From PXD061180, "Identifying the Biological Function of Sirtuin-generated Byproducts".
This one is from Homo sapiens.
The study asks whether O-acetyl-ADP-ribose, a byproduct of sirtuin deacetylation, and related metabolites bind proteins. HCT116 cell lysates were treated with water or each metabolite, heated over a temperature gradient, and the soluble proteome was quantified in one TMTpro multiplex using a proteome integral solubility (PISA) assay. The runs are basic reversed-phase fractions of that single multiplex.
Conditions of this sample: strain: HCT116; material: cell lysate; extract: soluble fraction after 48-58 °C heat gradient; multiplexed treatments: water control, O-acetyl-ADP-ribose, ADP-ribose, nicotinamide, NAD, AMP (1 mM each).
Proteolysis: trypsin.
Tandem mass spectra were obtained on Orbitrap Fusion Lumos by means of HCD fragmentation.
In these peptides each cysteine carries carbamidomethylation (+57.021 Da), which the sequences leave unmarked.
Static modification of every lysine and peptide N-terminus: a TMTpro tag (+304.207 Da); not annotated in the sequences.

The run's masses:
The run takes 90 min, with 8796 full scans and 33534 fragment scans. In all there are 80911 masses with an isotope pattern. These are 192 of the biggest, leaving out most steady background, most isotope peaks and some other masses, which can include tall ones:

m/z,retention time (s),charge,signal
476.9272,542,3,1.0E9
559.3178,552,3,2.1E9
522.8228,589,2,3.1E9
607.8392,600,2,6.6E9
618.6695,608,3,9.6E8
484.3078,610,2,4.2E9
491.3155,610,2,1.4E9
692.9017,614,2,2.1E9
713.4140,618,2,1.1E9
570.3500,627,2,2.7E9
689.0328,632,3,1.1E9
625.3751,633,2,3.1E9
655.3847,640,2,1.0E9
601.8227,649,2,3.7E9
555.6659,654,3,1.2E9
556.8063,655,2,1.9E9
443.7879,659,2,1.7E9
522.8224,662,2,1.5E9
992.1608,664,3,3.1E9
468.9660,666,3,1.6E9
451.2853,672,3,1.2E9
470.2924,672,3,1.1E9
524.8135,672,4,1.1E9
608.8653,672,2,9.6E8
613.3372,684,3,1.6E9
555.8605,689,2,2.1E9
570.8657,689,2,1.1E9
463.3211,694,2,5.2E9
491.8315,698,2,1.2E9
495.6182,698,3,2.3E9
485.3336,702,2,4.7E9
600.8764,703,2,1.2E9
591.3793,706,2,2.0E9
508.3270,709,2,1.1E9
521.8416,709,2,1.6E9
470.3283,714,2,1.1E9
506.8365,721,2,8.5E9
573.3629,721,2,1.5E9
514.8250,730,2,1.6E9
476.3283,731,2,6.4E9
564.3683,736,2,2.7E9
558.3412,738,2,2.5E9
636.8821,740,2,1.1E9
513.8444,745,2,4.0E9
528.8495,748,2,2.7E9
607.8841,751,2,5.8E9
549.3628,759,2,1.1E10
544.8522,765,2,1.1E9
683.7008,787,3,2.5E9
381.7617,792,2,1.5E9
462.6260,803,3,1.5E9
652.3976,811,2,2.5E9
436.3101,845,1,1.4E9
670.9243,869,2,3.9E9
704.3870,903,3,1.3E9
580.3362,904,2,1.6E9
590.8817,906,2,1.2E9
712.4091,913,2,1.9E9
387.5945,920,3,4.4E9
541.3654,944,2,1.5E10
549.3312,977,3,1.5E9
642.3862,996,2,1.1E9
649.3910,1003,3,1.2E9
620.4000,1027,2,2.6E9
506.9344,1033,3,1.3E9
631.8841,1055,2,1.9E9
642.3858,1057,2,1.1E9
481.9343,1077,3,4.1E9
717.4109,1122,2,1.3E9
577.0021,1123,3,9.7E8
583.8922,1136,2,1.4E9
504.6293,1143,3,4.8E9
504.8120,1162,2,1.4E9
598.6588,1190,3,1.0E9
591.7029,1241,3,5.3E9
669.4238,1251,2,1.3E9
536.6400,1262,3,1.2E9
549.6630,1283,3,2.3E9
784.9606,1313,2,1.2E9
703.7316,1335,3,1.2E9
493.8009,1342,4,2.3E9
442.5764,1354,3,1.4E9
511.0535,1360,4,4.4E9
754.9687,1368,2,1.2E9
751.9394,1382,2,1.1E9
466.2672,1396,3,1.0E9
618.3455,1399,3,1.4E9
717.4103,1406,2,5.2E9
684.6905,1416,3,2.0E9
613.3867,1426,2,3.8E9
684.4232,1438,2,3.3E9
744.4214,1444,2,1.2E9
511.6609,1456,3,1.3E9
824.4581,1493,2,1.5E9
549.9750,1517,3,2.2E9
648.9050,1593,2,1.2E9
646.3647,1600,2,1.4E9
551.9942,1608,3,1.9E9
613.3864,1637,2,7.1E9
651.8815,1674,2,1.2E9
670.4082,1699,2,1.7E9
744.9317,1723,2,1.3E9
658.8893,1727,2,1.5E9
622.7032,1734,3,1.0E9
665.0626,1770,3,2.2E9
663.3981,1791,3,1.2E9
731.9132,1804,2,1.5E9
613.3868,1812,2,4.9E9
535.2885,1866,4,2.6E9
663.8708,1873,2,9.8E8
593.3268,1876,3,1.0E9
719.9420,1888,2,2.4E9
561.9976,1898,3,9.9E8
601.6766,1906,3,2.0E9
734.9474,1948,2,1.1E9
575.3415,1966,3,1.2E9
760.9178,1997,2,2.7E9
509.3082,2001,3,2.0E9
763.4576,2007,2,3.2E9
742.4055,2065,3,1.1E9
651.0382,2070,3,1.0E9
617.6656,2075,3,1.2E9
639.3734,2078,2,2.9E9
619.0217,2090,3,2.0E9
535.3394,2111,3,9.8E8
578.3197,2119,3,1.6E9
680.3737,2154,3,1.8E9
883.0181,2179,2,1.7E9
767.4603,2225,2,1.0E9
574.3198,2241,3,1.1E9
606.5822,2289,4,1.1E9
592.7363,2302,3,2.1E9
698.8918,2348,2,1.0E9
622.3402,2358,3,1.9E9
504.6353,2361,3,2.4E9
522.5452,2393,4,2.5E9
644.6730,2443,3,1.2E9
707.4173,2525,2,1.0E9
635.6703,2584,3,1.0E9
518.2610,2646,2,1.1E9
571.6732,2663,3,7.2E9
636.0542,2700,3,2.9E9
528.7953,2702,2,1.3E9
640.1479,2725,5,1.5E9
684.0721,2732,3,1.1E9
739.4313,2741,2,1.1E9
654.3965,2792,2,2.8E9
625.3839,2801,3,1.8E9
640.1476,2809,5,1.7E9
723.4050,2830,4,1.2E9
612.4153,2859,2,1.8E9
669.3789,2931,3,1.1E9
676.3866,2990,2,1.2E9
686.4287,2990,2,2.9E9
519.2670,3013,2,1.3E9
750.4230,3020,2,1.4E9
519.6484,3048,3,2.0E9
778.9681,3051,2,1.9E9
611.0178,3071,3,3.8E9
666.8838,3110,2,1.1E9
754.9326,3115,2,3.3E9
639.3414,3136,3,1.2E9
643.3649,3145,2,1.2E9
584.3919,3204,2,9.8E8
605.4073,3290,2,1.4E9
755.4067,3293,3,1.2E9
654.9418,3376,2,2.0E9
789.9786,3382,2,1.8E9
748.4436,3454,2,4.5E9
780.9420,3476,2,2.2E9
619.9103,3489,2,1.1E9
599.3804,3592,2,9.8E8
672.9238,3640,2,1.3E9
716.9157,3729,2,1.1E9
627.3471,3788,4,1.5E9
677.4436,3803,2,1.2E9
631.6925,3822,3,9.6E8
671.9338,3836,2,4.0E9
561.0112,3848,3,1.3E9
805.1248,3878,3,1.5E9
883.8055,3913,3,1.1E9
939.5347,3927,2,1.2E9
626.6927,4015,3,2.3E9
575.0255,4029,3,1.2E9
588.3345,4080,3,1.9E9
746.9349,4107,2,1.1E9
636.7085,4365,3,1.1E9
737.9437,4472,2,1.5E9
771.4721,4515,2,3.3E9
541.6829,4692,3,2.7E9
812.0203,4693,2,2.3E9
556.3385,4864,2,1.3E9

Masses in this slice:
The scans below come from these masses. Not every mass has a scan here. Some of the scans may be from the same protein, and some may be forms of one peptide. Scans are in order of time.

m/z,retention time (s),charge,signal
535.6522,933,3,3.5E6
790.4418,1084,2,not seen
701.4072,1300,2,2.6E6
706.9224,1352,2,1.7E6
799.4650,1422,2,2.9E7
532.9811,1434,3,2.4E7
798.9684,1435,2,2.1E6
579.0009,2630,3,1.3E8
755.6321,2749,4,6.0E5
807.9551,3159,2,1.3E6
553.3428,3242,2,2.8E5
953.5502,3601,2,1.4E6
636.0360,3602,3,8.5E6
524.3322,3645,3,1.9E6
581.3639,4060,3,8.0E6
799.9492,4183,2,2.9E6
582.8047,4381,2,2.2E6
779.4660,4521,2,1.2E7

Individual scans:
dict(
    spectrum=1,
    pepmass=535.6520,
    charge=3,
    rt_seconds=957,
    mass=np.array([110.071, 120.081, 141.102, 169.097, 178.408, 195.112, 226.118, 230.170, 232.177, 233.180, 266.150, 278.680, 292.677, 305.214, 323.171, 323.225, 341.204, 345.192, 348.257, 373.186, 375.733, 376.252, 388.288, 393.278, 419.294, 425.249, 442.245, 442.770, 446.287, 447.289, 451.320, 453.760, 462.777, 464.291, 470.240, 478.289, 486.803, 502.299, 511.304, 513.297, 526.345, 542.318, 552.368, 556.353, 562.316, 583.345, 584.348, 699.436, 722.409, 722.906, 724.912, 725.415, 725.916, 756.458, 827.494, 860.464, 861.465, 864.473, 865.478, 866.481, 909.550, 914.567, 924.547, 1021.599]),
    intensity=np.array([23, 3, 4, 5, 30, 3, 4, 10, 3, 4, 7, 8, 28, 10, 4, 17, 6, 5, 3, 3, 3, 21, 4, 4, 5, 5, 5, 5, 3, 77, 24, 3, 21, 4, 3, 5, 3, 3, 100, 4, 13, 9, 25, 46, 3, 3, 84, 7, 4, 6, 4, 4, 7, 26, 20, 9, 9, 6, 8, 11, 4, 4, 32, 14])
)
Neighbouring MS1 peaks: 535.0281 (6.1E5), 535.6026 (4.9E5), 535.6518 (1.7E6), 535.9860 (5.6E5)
Candidates, best first: {"AAHPPAGFTK": "99%"}
From: Uncharacterized protein C6orf132 (C6orf132, Q5T0Z8)
What each peak is: 511.304 is y7^2+ | 584.348 is b3 | 447.289 is b2 | 556.353 is a3 | 924.547 is y6 | 292.677 is b3^2+ | 756.458 is y4 | 552.368 is y2 | 451.320 is y1 | 110.071 is imm H | 462.777 is y6^2+ | 376.252 is b1 | 827.494 is y5 | 1021.599 is y7 | 305.214 is whole tag | 699.436 is y3 | 266.150 is int. PPA | 341.204 is b4^2+ | 425.249 is b6^2+ | 169.097 is int. PA | 419.294 is a2 | 226.118 is int. PAG | 323.171 is int. PPAG | 141.102 is int. PA-CO | 373.186 is int. PAGF | 195.112 is int. PP | 470.240 is int. PPAGF | 453.760 is b7^2+ | 348.257 is a1 | 502.299 is y7-H2O^2+ | 120.081 is imm F

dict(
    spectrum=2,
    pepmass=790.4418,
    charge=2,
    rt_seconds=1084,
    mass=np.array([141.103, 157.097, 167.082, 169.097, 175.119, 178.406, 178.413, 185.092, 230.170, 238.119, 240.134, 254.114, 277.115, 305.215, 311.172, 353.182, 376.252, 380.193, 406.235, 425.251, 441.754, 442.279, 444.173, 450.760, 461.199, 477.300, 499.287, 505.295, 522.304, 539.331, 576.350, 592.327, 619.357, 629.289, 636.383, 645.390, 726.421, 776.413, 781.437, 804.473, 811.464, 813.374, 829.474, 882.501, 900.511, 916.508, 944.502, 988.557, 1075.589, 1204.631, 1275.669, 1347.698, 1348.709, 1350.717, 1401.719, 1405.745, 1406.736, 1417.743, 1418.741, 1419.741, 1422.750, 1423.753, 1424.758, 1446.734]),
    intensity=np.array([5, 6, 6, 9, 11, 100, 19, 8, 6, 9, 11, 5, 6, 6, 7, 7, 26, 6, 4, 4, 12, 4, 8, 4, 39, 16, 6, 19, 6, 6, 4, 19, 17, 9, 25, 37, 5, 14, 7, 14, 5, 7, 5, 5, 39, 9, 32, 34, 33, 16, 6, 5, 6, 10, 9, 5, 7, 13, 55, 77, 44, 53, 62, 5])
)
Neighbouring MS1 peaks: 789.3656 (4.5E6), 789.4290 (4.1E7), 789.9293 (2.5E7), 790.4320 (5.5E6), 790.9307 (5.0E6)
Candidates, best first: {"AESPSPAPPPGLR": "99%"}
From: Spindlin interactor and repressor of chromatin-binding protein (SPINDOC, Q9BUA3)
What each peak is: 988.557 is y10 | 1075.589 is y11 | 944.502 is b7 | 376.252 is b1 | 636.383 is y6 | 505.295 is b2 | 592.327 is b3 | 619.357 is y6-NH3 | 1204.631 is y12 | 477.300 is a2 | 776.413 is b5 | 804.473 is y8 | 175.119 is y1 | 916.508 is a7 | 353.182 is int. PSPA | 781.437 is prec-H2O^2+ | 539.331 is y5 | 305.215 is whole tag | 522.304 is y5-NH3 | 442.279 is y4 | 425.251 is y4-NH3

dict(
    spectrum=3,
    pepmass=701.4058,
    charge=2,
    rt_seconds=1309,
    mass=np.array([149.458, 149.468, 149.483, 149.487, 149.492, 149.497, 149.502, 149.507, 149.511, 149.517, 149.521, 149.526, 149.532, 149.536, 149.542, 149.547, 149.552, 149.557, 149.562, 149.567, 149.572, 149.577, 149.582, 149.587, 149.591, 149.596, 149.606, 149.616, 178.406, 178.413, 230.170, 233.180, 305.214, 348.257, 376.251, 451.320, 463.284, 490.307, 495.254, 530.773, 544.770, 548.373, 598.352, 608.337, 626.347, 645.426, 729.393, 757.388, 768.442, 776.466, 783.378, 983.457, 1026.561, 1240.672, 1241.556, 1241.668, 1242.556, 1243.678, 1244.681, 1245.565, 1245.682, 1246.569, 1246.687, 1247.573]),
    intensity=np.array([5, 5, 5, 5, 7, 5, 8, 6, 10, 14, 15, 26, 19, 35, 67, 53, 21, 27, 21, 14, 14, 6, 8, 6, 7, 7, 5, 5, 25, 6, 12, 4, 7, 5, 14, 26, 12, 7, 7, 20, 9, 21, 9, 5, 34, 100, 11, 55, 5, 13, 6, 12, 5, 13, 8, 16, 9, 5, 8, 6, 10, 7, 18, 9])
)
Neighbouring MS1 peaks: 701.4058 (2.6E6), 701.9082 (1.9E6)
Candidates, best first: {"ASYMPPK": "99%"}
From: Mitochondrial enolase superfamily member 1 (ENOSF1, Q7L5Y1)
What each peak is: 645.426 is y3 | 757.388 is b4 | 626.347 is b3 | 451.320 is y1 | 548.373 is y2 | 376.251 is b1 | 776.466 is y4 | 463.284 is b2 | 729.393 is a4 | 598.352 is a3 | 305.214 is whole tag | 608.337 is b3-H2O | 348.257 is a1 | 1026.561 is y6

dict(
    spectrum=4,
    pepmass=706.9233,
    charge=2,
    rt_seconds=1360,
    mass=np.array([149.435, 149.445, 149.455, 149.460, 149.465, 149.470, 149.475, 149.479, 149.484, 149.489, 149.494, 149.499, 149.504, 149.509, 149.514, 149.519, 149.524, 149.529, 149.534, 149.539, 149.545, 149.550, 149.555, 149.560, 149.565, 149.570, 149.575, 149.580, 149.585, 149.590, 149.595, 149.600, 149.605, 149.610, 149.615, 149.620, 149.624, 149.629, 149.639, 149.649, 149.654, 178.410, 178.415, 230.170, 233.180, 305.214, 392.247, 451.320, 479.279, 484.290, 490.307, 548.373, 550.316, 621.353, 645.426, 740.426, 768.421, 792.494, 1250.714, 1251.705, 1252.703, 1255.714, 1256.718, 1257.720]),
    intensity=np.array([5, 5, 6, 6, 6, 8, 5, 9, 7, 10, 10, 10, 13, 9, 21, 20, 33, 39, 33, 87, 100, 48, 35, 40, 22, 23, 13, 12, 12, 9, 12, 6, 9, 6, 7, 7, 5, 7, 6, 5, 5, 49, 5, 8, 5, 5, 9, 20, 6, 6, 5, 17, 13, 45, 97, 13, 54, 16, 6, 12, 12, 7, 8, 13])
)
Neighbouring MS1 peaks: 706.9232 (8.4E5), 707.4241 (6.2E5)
Candidates, best first: {"SSAAFPPK": "99%"}
From: Uncharacterized protein C6orf132 (C6orf132, Q5T0Z8)
What each peak is: 645.426 is y3 | 768.421 is b5 | 621.353 is b4 | 451.320 is y1 | 548.373 is y2 | 792.494 is y4 | 740.426 is a5 | 550.316 is b3 | 392.247 is b1 | 479.279 is b2 | 305.214 is whole tag

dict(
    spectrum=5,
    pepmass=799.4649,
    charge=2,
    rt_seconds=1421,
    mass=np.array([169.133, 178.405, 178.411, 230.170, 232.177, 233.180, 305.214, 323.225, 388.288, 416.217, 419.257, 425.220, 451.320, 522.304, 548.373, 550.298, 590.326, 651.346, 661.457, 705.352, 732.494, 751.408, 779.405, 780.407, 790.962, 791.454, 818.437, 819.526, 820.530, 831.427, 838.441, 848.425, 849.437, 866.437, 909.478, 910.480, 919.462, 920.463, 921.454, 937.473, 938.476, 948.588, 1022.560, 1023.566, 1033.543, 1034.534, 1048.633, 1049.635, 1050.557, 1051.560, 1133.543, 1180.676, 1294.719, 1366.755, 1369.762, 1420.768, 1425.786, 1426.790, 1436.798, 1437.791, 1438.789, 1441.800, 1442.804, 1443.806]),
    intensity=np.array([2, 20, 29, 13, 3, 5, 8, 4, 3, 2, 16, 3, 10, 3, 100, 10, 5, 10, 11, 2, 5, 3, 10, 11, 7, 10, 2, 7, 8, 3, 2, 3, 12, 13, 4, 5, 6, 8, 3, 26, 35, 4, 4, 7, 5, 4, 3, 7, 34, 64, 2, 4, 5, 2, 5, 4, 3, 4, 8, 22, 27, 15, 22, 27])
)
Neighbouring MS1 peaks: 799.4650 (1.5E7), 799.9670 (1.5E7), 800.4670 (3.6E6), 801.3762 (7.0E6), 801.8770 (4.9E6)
Candidates, best first: {"NMTQSALPK": "99%"}
From: Obg-like ATPase 1 (OLA1, Q9NTK5)
What each peak is: 548.373 is y2 | 1050.557 is b7 | 937.473 is b6 | 419.257 is b1 | 866.437 is b5 | 661.457 is y3 | 779.405 is b4 | 550.298 is b2 | 451.320 is y1 | 651.346 is b3 | 305.214 is whole tag | 819.526 is y5 | 919.462 is b6-H2O | 732.494 is y4 | 1022.560 is a7 | 909.478 is a6 | 1048.633 is y7 | 522.304 is a2 | 848.425 is b5-H2O | 751.408 is a4 | 838.441 is a5

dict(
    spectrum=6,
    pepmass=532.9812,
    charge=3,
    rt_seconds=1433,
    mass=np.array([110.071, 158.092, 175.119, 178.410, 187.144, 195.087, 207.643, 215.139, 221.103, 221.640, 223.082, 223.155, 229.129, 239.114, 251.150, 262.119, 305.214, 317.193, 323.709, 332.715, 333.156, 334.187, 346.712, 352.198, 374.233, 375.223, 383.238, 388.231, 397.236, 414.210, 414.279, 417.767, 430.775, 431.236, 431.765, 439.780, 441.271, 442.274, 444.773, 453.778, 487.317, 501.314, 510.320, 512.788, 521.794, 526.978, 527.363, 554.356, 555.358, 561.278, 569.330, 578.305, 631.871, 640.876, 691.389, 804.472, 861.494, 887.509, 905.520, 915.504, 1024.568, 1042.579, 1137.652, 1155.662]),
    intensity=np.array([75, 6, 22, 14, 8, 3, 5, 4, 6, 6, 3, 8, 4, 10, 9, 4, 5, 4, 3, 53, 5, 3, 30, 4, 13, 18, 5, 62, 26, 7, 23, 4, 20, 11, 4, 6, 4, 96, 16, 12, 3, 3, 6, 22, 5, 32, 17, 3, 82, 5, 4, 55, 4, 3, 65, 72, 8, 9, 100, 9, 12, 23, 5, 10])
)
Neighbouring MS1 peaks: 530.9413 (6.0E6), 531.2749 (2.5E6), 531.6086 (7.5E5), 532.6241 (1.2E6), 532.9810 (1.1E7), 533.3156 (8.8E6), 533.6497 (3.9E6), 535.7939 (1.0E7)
Candidates, best first: {"HLHTLIFNAAR": "99%"}
From: 5'-nucleotidase domain-containing protein 3 (NT5DC3, Q86UY8)
What each peak is: 905.520 is y8 | 442.274 is b1 | 555.358 is b2 | 110.071 is imm H | 804.472 is y7 | 691.389 is y6 | 388.231 is b4-H2O^2+ | 578.305 is y5 | 526.978 is prec-H2O^3+ | 346.712 is b3^2+ | 397.236 is b4^2+ | 414.279 is a1 | 1042.579 is y9 | 175.119 is y1 | 512.788 is y9-H2O^2+ | 527.363 is a2 | 444.773 is b5-H2O^2+ | 1024.568 is y9-H2O | 453.778 is b5^2+ | 431.236 is y4 | 1155.662 is y10 | 239.114 is int. HT | 887.509 is y8-H2O | 251.150 is int. LH | 223.155 is int. LH-CO | 187.144 is int. TL-CO | 414.210 is y4-NH3 | 221.640 is b1^2+ | 158.092 is y1-NH3 | 221.103 is int. HT-H2O | 510.320 is b6^2+ | 1137.652 is y10-H2O | 305.214 is whole tag | 333.156 is int. FNA | 561.278 is y5-NH3 | 521.794 is y9^2+ | 317.193 is y3 | 215.139 is int. TL | 229.129 is y2-NH3 | 262.119 is int. FN | 352.198 is int. LHT | 569.330 is y10-H2O^2+ | 631.871 is b8-H2O^2+ | 334.187 is int. LHT-H2O | 640.876 is b8^2+ | 501.314 is b6-H2O^2+

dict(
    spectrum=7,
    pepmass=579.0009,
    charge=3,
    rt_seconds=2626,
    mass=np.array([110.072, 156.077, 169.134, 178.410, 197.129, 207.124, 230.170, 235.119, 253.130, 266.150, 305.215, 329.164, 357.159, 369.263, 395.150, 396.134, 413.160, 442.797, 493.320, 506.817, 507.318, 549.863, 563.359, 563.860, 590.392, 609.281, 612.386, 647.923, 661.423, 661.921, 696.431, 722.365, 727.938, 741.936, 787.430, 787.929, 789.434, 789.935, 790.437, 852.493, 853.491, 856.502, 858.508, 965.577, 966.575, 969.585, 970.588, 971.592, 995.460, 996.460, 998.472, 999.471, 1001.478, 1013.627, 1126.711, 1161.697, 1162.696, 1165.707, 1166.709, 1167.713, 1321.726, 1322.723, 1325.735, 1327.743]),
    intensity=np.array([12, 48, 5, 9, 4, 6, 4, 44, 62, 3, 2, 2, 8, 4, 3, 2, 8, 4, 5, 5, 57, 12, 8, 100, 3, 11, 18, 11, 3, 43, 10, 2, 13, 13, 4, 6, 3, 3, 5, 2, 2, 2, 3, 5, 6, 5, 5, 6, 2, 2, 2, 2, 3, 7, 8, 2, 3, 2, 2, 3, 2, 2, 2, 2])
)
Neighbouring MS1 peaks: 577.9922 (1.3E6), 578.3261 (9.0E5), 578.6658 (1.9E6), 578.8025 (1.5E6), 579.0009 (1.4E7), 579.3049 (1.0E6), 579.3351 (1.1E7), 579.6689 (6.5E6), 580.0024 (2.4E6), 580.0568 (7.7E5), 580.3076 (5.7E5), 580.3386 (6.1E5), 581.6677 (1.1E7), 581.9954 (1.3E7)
Candidates, best first: {"KFEIPVCPH": "99%"}
From: Mitochondrial enolase superfamily member 1 (ENOSF1, Q7L5Y1)
What each peak is: 563.860 is b4^2+ | 253.130 is y2 | 507.318 is b3^2+ | 156.077 is y1 | 235.119 is y2-H2O | 661.921 is b6^2+ | 612.386 is b5^2+ | 741.936 is b7^2+ | 110.072 is imm H | 609.281 is y5 | 413.160 is y3 | 1126.711 is b4 | 357.159 is int. PVC | 1013.627 is b3 | 169.134 is int. PV-CO | 197.129 is int. PV | 442.797 is b2^2+ | 369.263 is b1^2+ | 395.150 is y3-H2O | 999.471 is y8 13C | 998.472 is y8 | 305.215 is whole tag | 722.365 is y6

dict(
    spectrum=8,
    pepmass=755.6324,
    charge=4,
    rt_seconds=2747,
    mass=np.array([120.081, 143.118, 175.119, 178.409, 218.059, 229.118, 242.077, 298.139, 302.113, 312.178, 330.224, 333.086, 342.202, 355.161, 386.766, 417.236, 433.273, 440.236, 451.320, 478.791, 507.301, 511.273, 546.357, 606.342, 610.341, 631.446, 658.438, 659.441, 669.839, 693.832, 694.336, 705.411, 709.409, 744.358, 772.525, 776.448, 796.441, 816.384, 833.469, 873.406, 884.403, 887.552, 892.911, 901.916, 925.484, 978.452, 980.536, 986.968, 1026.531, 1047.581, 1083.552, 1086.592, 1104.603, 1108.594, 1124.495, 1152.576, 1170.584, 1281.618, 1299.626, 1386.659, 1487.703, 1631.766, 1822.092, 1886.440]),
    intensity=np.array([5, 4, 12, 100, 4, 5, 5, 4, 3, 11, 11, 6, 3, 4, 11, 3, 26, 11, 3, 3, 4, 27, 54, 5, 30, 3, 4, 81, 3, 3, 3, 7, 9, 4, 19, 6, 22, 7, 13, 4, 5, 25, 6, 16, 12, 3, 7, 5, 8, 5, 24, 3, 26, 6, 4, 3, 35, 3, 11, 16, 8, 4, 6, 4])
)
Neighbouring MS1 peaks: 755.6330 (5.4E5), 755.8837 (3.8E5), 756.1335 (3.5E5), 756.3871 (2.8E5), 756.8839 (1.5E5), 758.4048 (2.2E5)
Candidates, best first: {"QLLLDCGLGNGSTSESGTESVVAQHR": "99%"}
From: TATA-binding protein-associated factor 172 (BTAF1, O14981)
What each peak is: 659.441 is b3 | 546.357 is b2 | 1170.584 is y11 | 610.341 is y5 | 511.273 is y4 | 1104.603 is b7 | 433.273 is b1 | 887.552 is b5 | 1083.552 is y10 | 796.441 is y7 | 772.525 is b4 | 1386.659 is y13 | 901.916 is y18^2+ | 925.484 is y8 | 175.119 is y1 | 440.236 is y3 | 312.178 is y2 | 1299.626 is y12 | 709.409 is y6 | 1487.703 is y14 | 1026.531 is y9 | 816.384 is y16^2+ | 892.911 is y18-H2O^2+ | 333.086 is int. DCG | 1047.581 is b6 | 229.118 is int. LD | 986.968 is y20^2+ | 744.358 is y14^2+ | 1631.766 is y16 | 218.059 is int. CG | 1124.495 is y22^2+ | 873.406 is y17^2+ | 1152.576 is y11-H2O | 694.336 is y13^2+ 13C | 1281.618 is y12-H2O | 1086.592 is b7-H2O | 693.832 is y13^2+ | 631.446 is a3 | 978.452 is y20-NH3^2+ | 342.202 is int. LLD

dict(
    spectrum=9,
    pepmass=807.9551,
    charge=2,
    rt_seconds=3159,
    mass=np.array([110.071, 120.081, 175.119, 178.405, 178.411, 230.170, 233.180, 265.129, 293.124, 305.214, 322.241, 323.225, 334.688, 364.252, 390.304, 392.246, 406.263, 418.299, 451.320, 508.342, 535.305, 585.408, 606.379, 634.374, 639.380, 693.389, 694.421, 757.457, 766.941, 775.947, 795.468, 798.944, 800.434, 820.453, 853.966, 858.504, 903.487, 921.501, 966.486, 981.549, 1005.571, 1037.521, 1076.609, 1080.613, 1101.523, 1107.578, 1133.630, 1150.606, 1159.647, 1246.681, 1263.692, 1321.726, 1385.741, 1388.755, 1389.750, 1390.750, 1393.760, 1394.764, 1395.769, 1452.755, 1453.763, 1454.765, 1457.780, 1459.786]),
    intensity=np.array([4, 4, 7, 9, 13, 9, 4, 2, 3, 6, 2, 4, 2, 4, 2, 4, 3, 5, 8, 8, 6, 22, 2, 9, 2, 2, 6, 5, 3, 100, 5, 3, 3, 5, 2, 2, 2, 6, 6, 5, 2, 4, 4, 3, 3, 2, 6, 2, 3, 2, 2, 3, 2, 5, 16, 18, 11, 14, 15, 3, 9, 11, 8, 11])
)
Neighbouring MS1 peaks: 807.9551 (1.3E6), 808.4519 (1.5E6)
Candidates, best first: {"TEVWTWGK": "90%"}
What each peak is: 634.374 is b3 | 451.320 is y1 | 508.342 is y2 | 694.421 is y3 | 305.214 is whole tag | 535.305 is b2 | 921.501 is b5 | 820.453 is b4 | 981.549 is y5 | 795.468 is y4 | 406.263 is b1 | 1080.613 is y6 | 606.379 is a3 | 903.487 is b5-H2O | 1107.578 is b6

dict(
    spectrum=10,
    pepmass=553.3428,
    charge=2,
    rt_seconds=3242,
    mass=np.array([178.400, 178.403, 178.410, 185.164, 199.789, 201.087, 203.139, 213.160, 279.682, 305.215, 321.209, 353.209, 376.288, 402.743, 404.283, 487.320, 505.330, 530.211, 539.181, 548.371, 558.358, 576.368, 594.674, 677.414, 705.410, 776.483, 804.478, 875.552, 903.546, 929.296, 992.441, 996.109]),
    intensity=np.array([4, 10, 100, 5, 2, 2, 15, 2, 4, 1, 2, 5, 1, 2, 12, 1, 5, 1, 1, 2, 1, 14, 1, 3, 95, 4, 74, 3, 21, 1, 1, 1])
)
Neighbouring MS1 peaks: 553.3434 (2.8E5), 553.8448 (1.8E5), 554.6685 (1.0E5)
Candidates, best first: {"VTAEVVLA": "99%"}
From: Dolichyl-diphosphooligosaccharide--protein glycosyltransferase subunit 1 (RPN1, P04843)
What each peak is: 705.410 is b4 | 804.478 is b5 | 903.546 is b6 | 203.139 is y2 | 576.368 is b3 | 404.283 is b1 | 185.164 is int. VL-CO | 505.330 is b2 | 776.483 is a5 | 875.552 is a6 | 677.414 is a4 | 213.160 is int. VL | 201.087 is int. AE | 548.371 is a3 | 305.215 is whole tag | 558.358 is b3-H2O | 487.320 is b2-H2O | 376.288 is a1

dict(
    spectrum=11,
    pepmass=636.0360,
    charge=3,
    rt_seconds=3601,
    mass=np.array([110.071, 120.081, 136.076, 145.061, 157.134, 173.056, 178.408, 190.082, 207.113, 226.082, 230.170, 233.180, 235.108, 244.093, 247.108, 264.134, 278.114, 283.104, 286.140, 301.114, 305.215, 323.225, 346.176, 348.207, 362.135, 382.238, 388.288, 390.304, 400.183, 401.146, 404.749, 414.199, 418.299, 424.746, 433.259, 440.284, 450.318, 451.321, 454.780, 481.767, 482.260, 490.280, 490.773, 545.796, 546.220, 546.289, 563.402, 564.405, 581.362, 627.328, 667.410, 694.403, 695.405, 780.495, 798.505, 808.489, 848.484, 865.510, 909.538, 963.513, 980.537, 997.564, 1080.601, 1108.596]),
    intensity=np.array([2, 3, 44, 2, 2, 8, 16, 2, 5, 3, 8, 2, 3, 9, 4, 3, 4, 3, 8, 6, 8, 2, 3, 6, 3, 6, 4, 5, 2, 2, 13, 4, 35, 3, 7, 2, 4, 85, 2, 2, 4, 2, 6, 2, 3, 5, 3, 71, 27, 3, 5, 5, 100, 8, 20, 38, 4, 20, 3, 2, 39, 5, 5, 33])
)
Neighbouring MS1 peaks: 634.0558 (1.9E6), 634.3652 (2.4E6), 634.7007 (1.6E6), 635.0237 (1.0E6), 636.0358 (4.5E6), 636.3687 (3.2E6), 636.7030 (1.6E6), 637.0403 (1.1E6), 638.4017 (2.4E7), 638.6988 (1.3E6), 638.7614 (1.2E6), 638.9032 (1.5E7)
Candidates, best first: {"LYNLGDQYALK": "99%"}
From: Dolichyl-diphosphooligosaccharide--protein glycosyltransferase subunit 1 (RPN1, P04843)
What each peak is: 695.405 is b3 | 451.321 is y1 | 564.405 is y2 | 136.076 is imm Y | 980.537 is b6 | 808.489 is b4 | 418.299 is b1 | 1108.596 is b7 | 581.362 is b2 | 865.510 is b5 | 798.505 is y4 | 244.093 is int. DQ | 173.056 is int. GD | 305.215 is whole tag | 780.495 is y4-H2O | 286.140 is int. LGD | 301.114 is int. GDQ | 207.113 is int. YA-CO | 667.410 is a3 | 390.304 is a1 | 1080.601 is y7-H2O | 278.114 is int. YN | 848.484 is b5-NH3 | 414.199 is int. LGDQ | 235.108 is int. YA | 909.538 is y5-NH3 | 963.513 is b6-NH3 | 400.183 is int. NLGD | 145.061 is int. GD-CO

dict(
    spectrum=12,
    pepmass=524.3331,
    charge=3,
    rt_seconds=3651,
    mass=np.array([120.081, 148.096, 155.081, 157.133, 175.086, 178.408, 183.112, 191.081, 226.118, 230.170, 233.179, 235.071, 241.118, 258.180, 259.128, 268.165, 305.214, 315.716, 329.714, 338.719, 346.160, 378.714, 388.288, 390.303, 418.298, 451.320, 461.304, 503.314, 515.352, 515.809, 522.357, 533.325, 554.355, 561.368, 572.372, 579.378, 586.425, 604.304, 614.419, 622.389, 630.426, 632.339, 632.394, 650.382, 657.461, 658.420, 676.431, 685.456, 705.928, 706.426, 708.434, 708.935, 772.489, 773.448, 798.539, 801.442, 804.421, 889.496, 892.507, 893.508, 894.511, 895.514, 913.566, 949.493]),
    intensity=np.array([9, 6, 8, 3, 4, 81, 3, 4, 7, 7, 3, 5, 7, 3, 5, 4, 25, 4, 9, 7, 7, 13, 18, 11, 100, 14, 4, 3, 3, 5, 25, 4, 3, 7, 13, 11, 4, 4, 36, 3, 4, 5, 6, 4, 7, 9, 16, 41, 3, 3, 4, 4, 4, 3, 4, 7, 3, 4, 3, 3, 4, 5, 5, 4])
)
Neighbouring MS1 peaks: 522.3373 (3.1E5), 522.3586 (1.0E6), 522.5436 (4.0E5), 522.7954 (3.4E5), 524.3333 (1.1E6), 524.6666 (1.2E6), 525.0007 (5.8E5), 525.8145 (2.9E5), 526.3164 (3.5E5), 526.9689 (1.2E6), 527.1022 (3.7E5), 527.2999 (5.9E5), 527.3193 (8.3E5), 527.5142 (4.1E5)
Candidates, best first: {"LPVALD[Dehydrated]PGAK": "90%"}
From: Dolichyl-diphosphooligosaccharide--protein glycosyltransferase subunit 1 (RPN1, P04843)
What each peak is: 418.298 is b1 | 685.456 is b4 | 614.419 is b3 | 305.214 is whole tag | 522.357 is y2 | 676.431 is y4 | 451.320 is y1 | 378.714 is y5-NH3^2+ | 390.303 is a1 | 579.378 is y3 | 658.420 is y4-H2O | 155.081 is int. PG | 338.719 is y4^2+ | 226.118 is int. PGA | 657.461 is a4 | 561.368 is y3-H2O | 798.539 is b5 | 586.425 is a3 | 268.165 is int. PVA | 773.448 is y5 | 515.352 is b2

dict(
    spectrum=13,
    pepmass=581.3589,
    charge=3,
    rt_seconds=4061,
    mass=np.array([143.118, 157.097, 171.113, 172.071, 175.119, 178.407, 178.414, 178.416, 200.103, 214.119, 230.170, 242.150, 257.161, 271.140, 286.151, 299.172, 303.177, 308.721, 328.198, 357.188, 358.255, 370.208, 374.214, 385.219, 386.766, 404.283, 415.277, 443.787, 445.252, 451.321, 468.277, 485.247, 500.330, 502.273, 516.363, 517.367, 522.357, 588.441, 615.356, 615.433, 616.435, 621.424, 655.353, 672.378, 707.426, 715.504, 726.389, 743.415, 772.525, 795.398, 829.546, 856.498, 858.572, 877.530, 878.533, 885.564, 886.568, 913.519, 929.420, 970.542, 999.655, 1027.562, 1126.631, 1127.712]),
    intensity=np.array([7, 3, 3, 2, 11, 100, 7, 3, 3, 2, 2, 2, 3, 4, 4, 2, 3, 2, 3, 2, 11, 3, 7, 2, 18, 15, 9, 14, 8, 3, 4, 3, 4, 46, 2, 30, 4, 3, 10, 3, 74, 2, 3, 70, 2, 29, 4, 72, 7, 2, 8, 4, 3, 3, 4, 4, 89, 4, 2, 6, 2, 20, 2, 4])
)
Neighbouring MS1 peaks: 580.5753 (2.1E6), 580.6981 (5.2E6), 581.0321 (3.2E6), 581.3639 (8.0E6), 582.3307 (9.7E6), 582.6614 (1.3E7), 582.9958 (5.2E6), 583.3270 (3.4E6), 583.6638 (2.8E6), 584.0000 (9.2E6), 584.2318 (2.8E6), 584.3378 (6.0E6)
Candidates, best first: {"VLVVGGGIAGLGAAQR": "99%"}
From: Peroxisomal N(1)-acetyl-spermine/spermidine oxidase (PAOX, Q6QHF9)
What each peak is: 886.568 is b7 | 616.435 is b3 | 743.415 is y8 | 672.378 is y7 | 502.273 is y5 | 517.367 is b2 | 715.504 is b4 | 1027.562 is y12 | 404.283 is b1 | 175.119 is y1 | 615.356 is y6 | 445.252 is y4 | 829.546 is b6 | 772.525 is b5 | 143.118 is int. GI-CO | 374.214 is y3 | 970.542 is y11 | 271.140 is int. AAQ | 726.389 is y8-NH3 | 286.151 is y2-NH3 | 856.498 is y9 | 913.519 is y10 | 1127.712 is b10 | 303.177 is y2 | 655.353 is y7-NH3 | 858.572 is a7 | 588.441 is a3 | 200.103 is int. AQ | 157.097 is int. VG | 485.247 is y5-NH3 | 171.113 is int. GI | 172.071 is int. GGG | 214.119 is int. VGG | 1126.631 is y13 | 357.188 is y3-NH3 | 299.172 is int. GGIA | 999.655 is b8 | 242.150 is int. GIA

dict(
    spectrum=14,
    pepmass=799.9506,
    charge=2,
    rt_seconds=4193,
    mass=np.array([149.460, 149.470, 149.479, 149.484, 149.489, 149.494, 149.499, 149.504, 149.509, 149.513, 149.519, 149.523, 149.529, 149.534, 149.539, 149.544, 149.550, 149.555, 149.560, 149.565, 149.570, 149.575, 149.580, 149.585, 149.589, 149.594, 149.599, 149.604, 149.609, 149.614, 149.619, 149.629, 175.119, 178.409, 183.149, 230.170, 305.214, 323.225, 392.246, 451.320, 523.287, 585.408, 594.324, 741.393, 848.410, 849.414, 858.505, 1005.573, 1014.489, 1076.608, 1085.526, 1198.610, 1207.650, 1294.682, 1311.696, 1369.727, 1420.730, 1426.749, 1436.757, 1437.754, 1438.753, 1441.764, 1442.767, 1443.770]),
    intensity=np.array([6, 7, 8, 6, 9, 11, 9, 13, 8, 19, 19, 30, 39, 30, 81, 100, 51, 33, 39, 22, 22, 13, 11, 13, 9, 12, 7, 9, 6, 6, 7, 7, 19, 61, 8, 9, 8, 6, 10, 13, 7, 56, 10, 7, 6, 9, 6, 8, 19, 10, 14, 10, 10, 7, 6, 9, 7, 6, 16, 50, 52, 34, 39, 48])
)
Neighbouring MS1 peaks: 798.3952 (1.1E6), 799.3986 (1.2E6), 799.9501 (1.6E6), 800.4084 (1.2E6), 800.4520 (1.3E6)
Candidates, best first: {"SMAFTGDALLIR": "99%"}
From: Persulfide dioxygenase ETHE1, mitochondrial (ETHE1, O95571)
What each peak is: 585.408 is y5 | 1014.489 is b7 | 175.119 is y1 | 1085.526 is b8 | 392.246 is b1 | 594.324 is b3 | 1076.608 is y10 | 1198.610 is b9 | 1207.650 is y11 | 305.214 is whole tag | 1005.573 is y9 | 523.287 is b2 | 741.393 is b4 | 1311.696 is b10 | 858.505 is y8

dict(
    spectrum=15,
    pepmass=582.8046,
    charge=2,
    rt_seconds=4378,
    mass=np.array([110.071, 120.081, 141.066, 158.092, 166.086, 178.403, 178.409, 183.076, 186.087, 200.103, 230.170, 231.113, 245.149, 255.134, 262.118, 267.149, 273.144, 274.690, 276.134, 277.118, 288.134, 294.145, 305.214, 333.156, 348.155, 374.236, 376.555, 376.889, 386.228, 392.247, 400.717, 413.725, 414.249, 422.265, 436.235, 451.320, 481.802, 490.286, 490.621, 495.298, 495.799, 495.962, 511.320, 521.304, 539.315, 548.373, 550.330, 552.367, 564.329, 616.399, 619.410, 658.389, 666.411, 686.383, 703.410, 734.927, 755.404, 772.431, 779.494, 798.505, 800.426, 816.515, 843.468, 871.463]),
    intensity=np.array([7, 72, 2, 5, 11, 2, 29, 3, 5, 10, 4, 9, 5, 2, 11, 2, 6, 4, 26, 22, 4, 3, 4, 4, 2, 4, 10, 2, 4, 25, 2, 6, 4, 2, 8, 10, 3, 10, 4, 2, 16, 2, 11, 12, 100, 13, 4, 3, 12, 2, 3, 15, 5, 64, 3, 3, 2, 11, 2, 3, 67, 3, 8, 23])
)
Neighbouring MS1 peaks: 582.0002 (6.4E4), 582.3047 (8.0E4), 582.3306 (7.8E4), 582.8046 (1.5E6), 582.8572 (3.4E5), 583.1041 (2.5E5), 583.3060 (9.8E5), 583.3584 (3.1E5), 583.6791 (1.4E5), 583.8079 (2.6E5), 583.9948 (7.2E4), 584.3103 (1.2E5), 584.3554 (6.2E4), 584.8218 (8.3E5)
Candidates, best first: {"SFFNAQF": "99%"}
From: 5'-nucleotidase domain-containing protein 3 (NT5DC3, Q86UY8)
What each peak is: 539.315 is b2 | 120.081 is imm F | 800.426 is b4 | 686.383 is b3 | 276.134 is y2-H2O | 392.247 is b1 | 871.463 is b5 | 277.118 is y2-NH3 | 658.389 is a3 | 521.304 is b2-H2O | 262.118 is int. FN | 166.086 is y1 | 511.320 is a2 | 772.431 is a4 | 200.103 is int. AQ | 843.468 is a5 | 186.087 is int. NA | 158.092 is int. NA-CO | 305.214 is whole tag | 333.156 is int. FNA | 294.145 is y2 | 348.155 is y3-NH3

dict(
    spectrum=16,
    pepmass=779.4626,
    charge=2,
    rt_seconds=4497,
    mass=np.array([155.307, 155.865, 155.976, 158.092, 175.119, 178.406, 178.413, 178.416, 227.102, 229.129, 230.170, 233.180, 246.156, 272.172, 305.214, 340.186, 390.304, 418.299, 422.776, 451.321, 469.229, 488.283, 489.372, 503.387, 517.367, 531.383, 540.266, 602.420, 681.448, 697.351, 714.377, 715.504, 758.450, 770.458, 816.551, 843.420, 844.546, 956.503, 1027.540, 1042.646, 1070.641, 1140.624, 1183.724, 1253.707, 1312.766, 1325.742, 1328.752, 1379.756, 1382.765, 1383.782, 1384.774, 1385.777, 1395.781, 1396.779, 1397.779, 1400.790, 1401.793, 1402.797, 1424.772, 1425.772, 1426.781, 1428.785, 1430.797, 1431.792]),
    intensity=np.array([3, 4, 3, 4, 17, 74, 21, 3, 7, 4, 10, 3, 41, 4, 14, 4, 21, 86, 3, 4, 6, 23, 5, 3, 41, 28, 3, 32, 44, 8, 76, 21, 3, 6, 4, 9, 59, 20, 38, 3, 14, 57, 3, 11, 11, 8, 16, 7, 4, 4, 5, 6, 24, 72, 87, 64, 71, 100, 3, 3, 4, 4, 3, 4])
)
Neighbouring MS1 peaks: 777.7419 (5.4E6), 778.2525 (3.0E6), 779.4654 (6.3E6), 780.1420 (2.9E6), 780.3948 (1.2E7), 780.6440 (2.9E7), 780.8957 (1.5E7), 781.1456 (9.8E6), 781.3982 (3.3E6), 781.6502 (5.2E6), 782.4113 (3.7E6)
Candidates, best first: {"LLALEPELEAR": "99%"}
From: Dolichyl-diphosphooligosaccharide--protein glycosyltransferase subunit 1 (RPN1, P04843)
What each peak is: 418.299 is b1 | 714.377 is y6 | 844.546 is b5 | 1140.624 is y10 | 246.156 is y2 | 1027.540 is y9 | 602.420 is b3 | 531.383 is b2 | 488.283 is y4 | 390.304 is a1 | 715.504 is b4 | 956.503 is y8 | 175.119 is y1 | 1070.641 is b7 | 305.214 is whole tag | 1312.766 is b9 | 843.420 is y7 | 697.351 is y6-NH3 | 227.102 is int. EP | 469.229 is int. LEPE | 770.458 is prec-H2O^2+ | 229.129 is y2-NH3 | 340.186 is int. LEP | 158.092 is y1-NH3 | 816.551 is a5 | 1183.724 is b8 | 1042.646 is a7 | 540.266 is int. PELEA | 503.387 is a2

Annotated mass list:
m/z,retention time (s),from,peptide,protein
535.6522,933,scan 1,AAHPPAGFTK,C6orf132
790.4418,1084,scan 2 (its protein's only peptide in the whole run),AESPSPAPPPGLR,SPINDOC (rests on one peptide)
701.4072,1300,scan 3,ASYMPPK,ENOSF1
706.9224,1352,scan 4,SSAAFPPK,C6orf132
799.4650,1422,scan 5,NMTQSALPK,OLA1
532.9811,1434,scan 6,HLHTLIFNAAR,NT5DC3
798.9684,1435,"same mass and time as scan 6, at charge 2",HLHTLIFNAAR,NT5DC3
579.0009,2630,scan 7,KFEIPVCPH,ENOSF1
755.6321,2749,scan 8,QLLLDCGLGNGSTSESGTESVVAQHR,BTAF1
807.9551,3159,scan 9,TEVWTWGK,-
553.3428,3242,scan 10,VTAEVVLA,RPN1
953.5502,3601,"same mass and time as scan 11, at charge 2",LYNLGDQYALK,RPN1
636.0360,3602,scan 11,LYNLGDQYALK,RPN1
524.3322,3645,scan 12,LPVALD[Dehydrated]PGAK,RPN1
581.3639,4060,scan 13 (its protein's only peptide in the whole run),VLVVGGGIAGLGAAQR,PAOX (rests on one peptide)
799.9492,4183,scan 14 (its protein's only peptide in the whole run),SMAFTGDALLIR,ETHE1 (rests on one peptide)
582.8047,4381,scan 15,SFFNAQF,NT5DC3
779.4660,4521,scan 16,LLALEPELEAR,RPN1

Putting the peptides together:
- Scans 1 and 4: 2 peptides of Uncharacterized protein C6orf132 (C6orf132, Q5T0Z8). These scans cover residues 423-432 and 750-757 of its 1188 residues.
- Scans 3 and 7: 2 peptides of Mitochondrial enolase superfamily member 1 (ENOSF1, Q7L5Y1). These scans cover residues 347-355 and 404-410 of its 443 residues.
- Scans 6 and 15: 2 peptides of 5'-nucleotidase domain-containing protein 3 (NT5DC3, Q86UY8). These scans cover residues 113-123 and 470-476 of its 548 residues.
- Scans 10, 11, 12 and 16: 4 peptides of Dolichyl-diphosphooligosaccharide--protein glycosyltransferase subunit 1 (RPN1, P04843). These scans cover residues 49-56, 70-80, 117-126 and 342-352 of its 607 residues.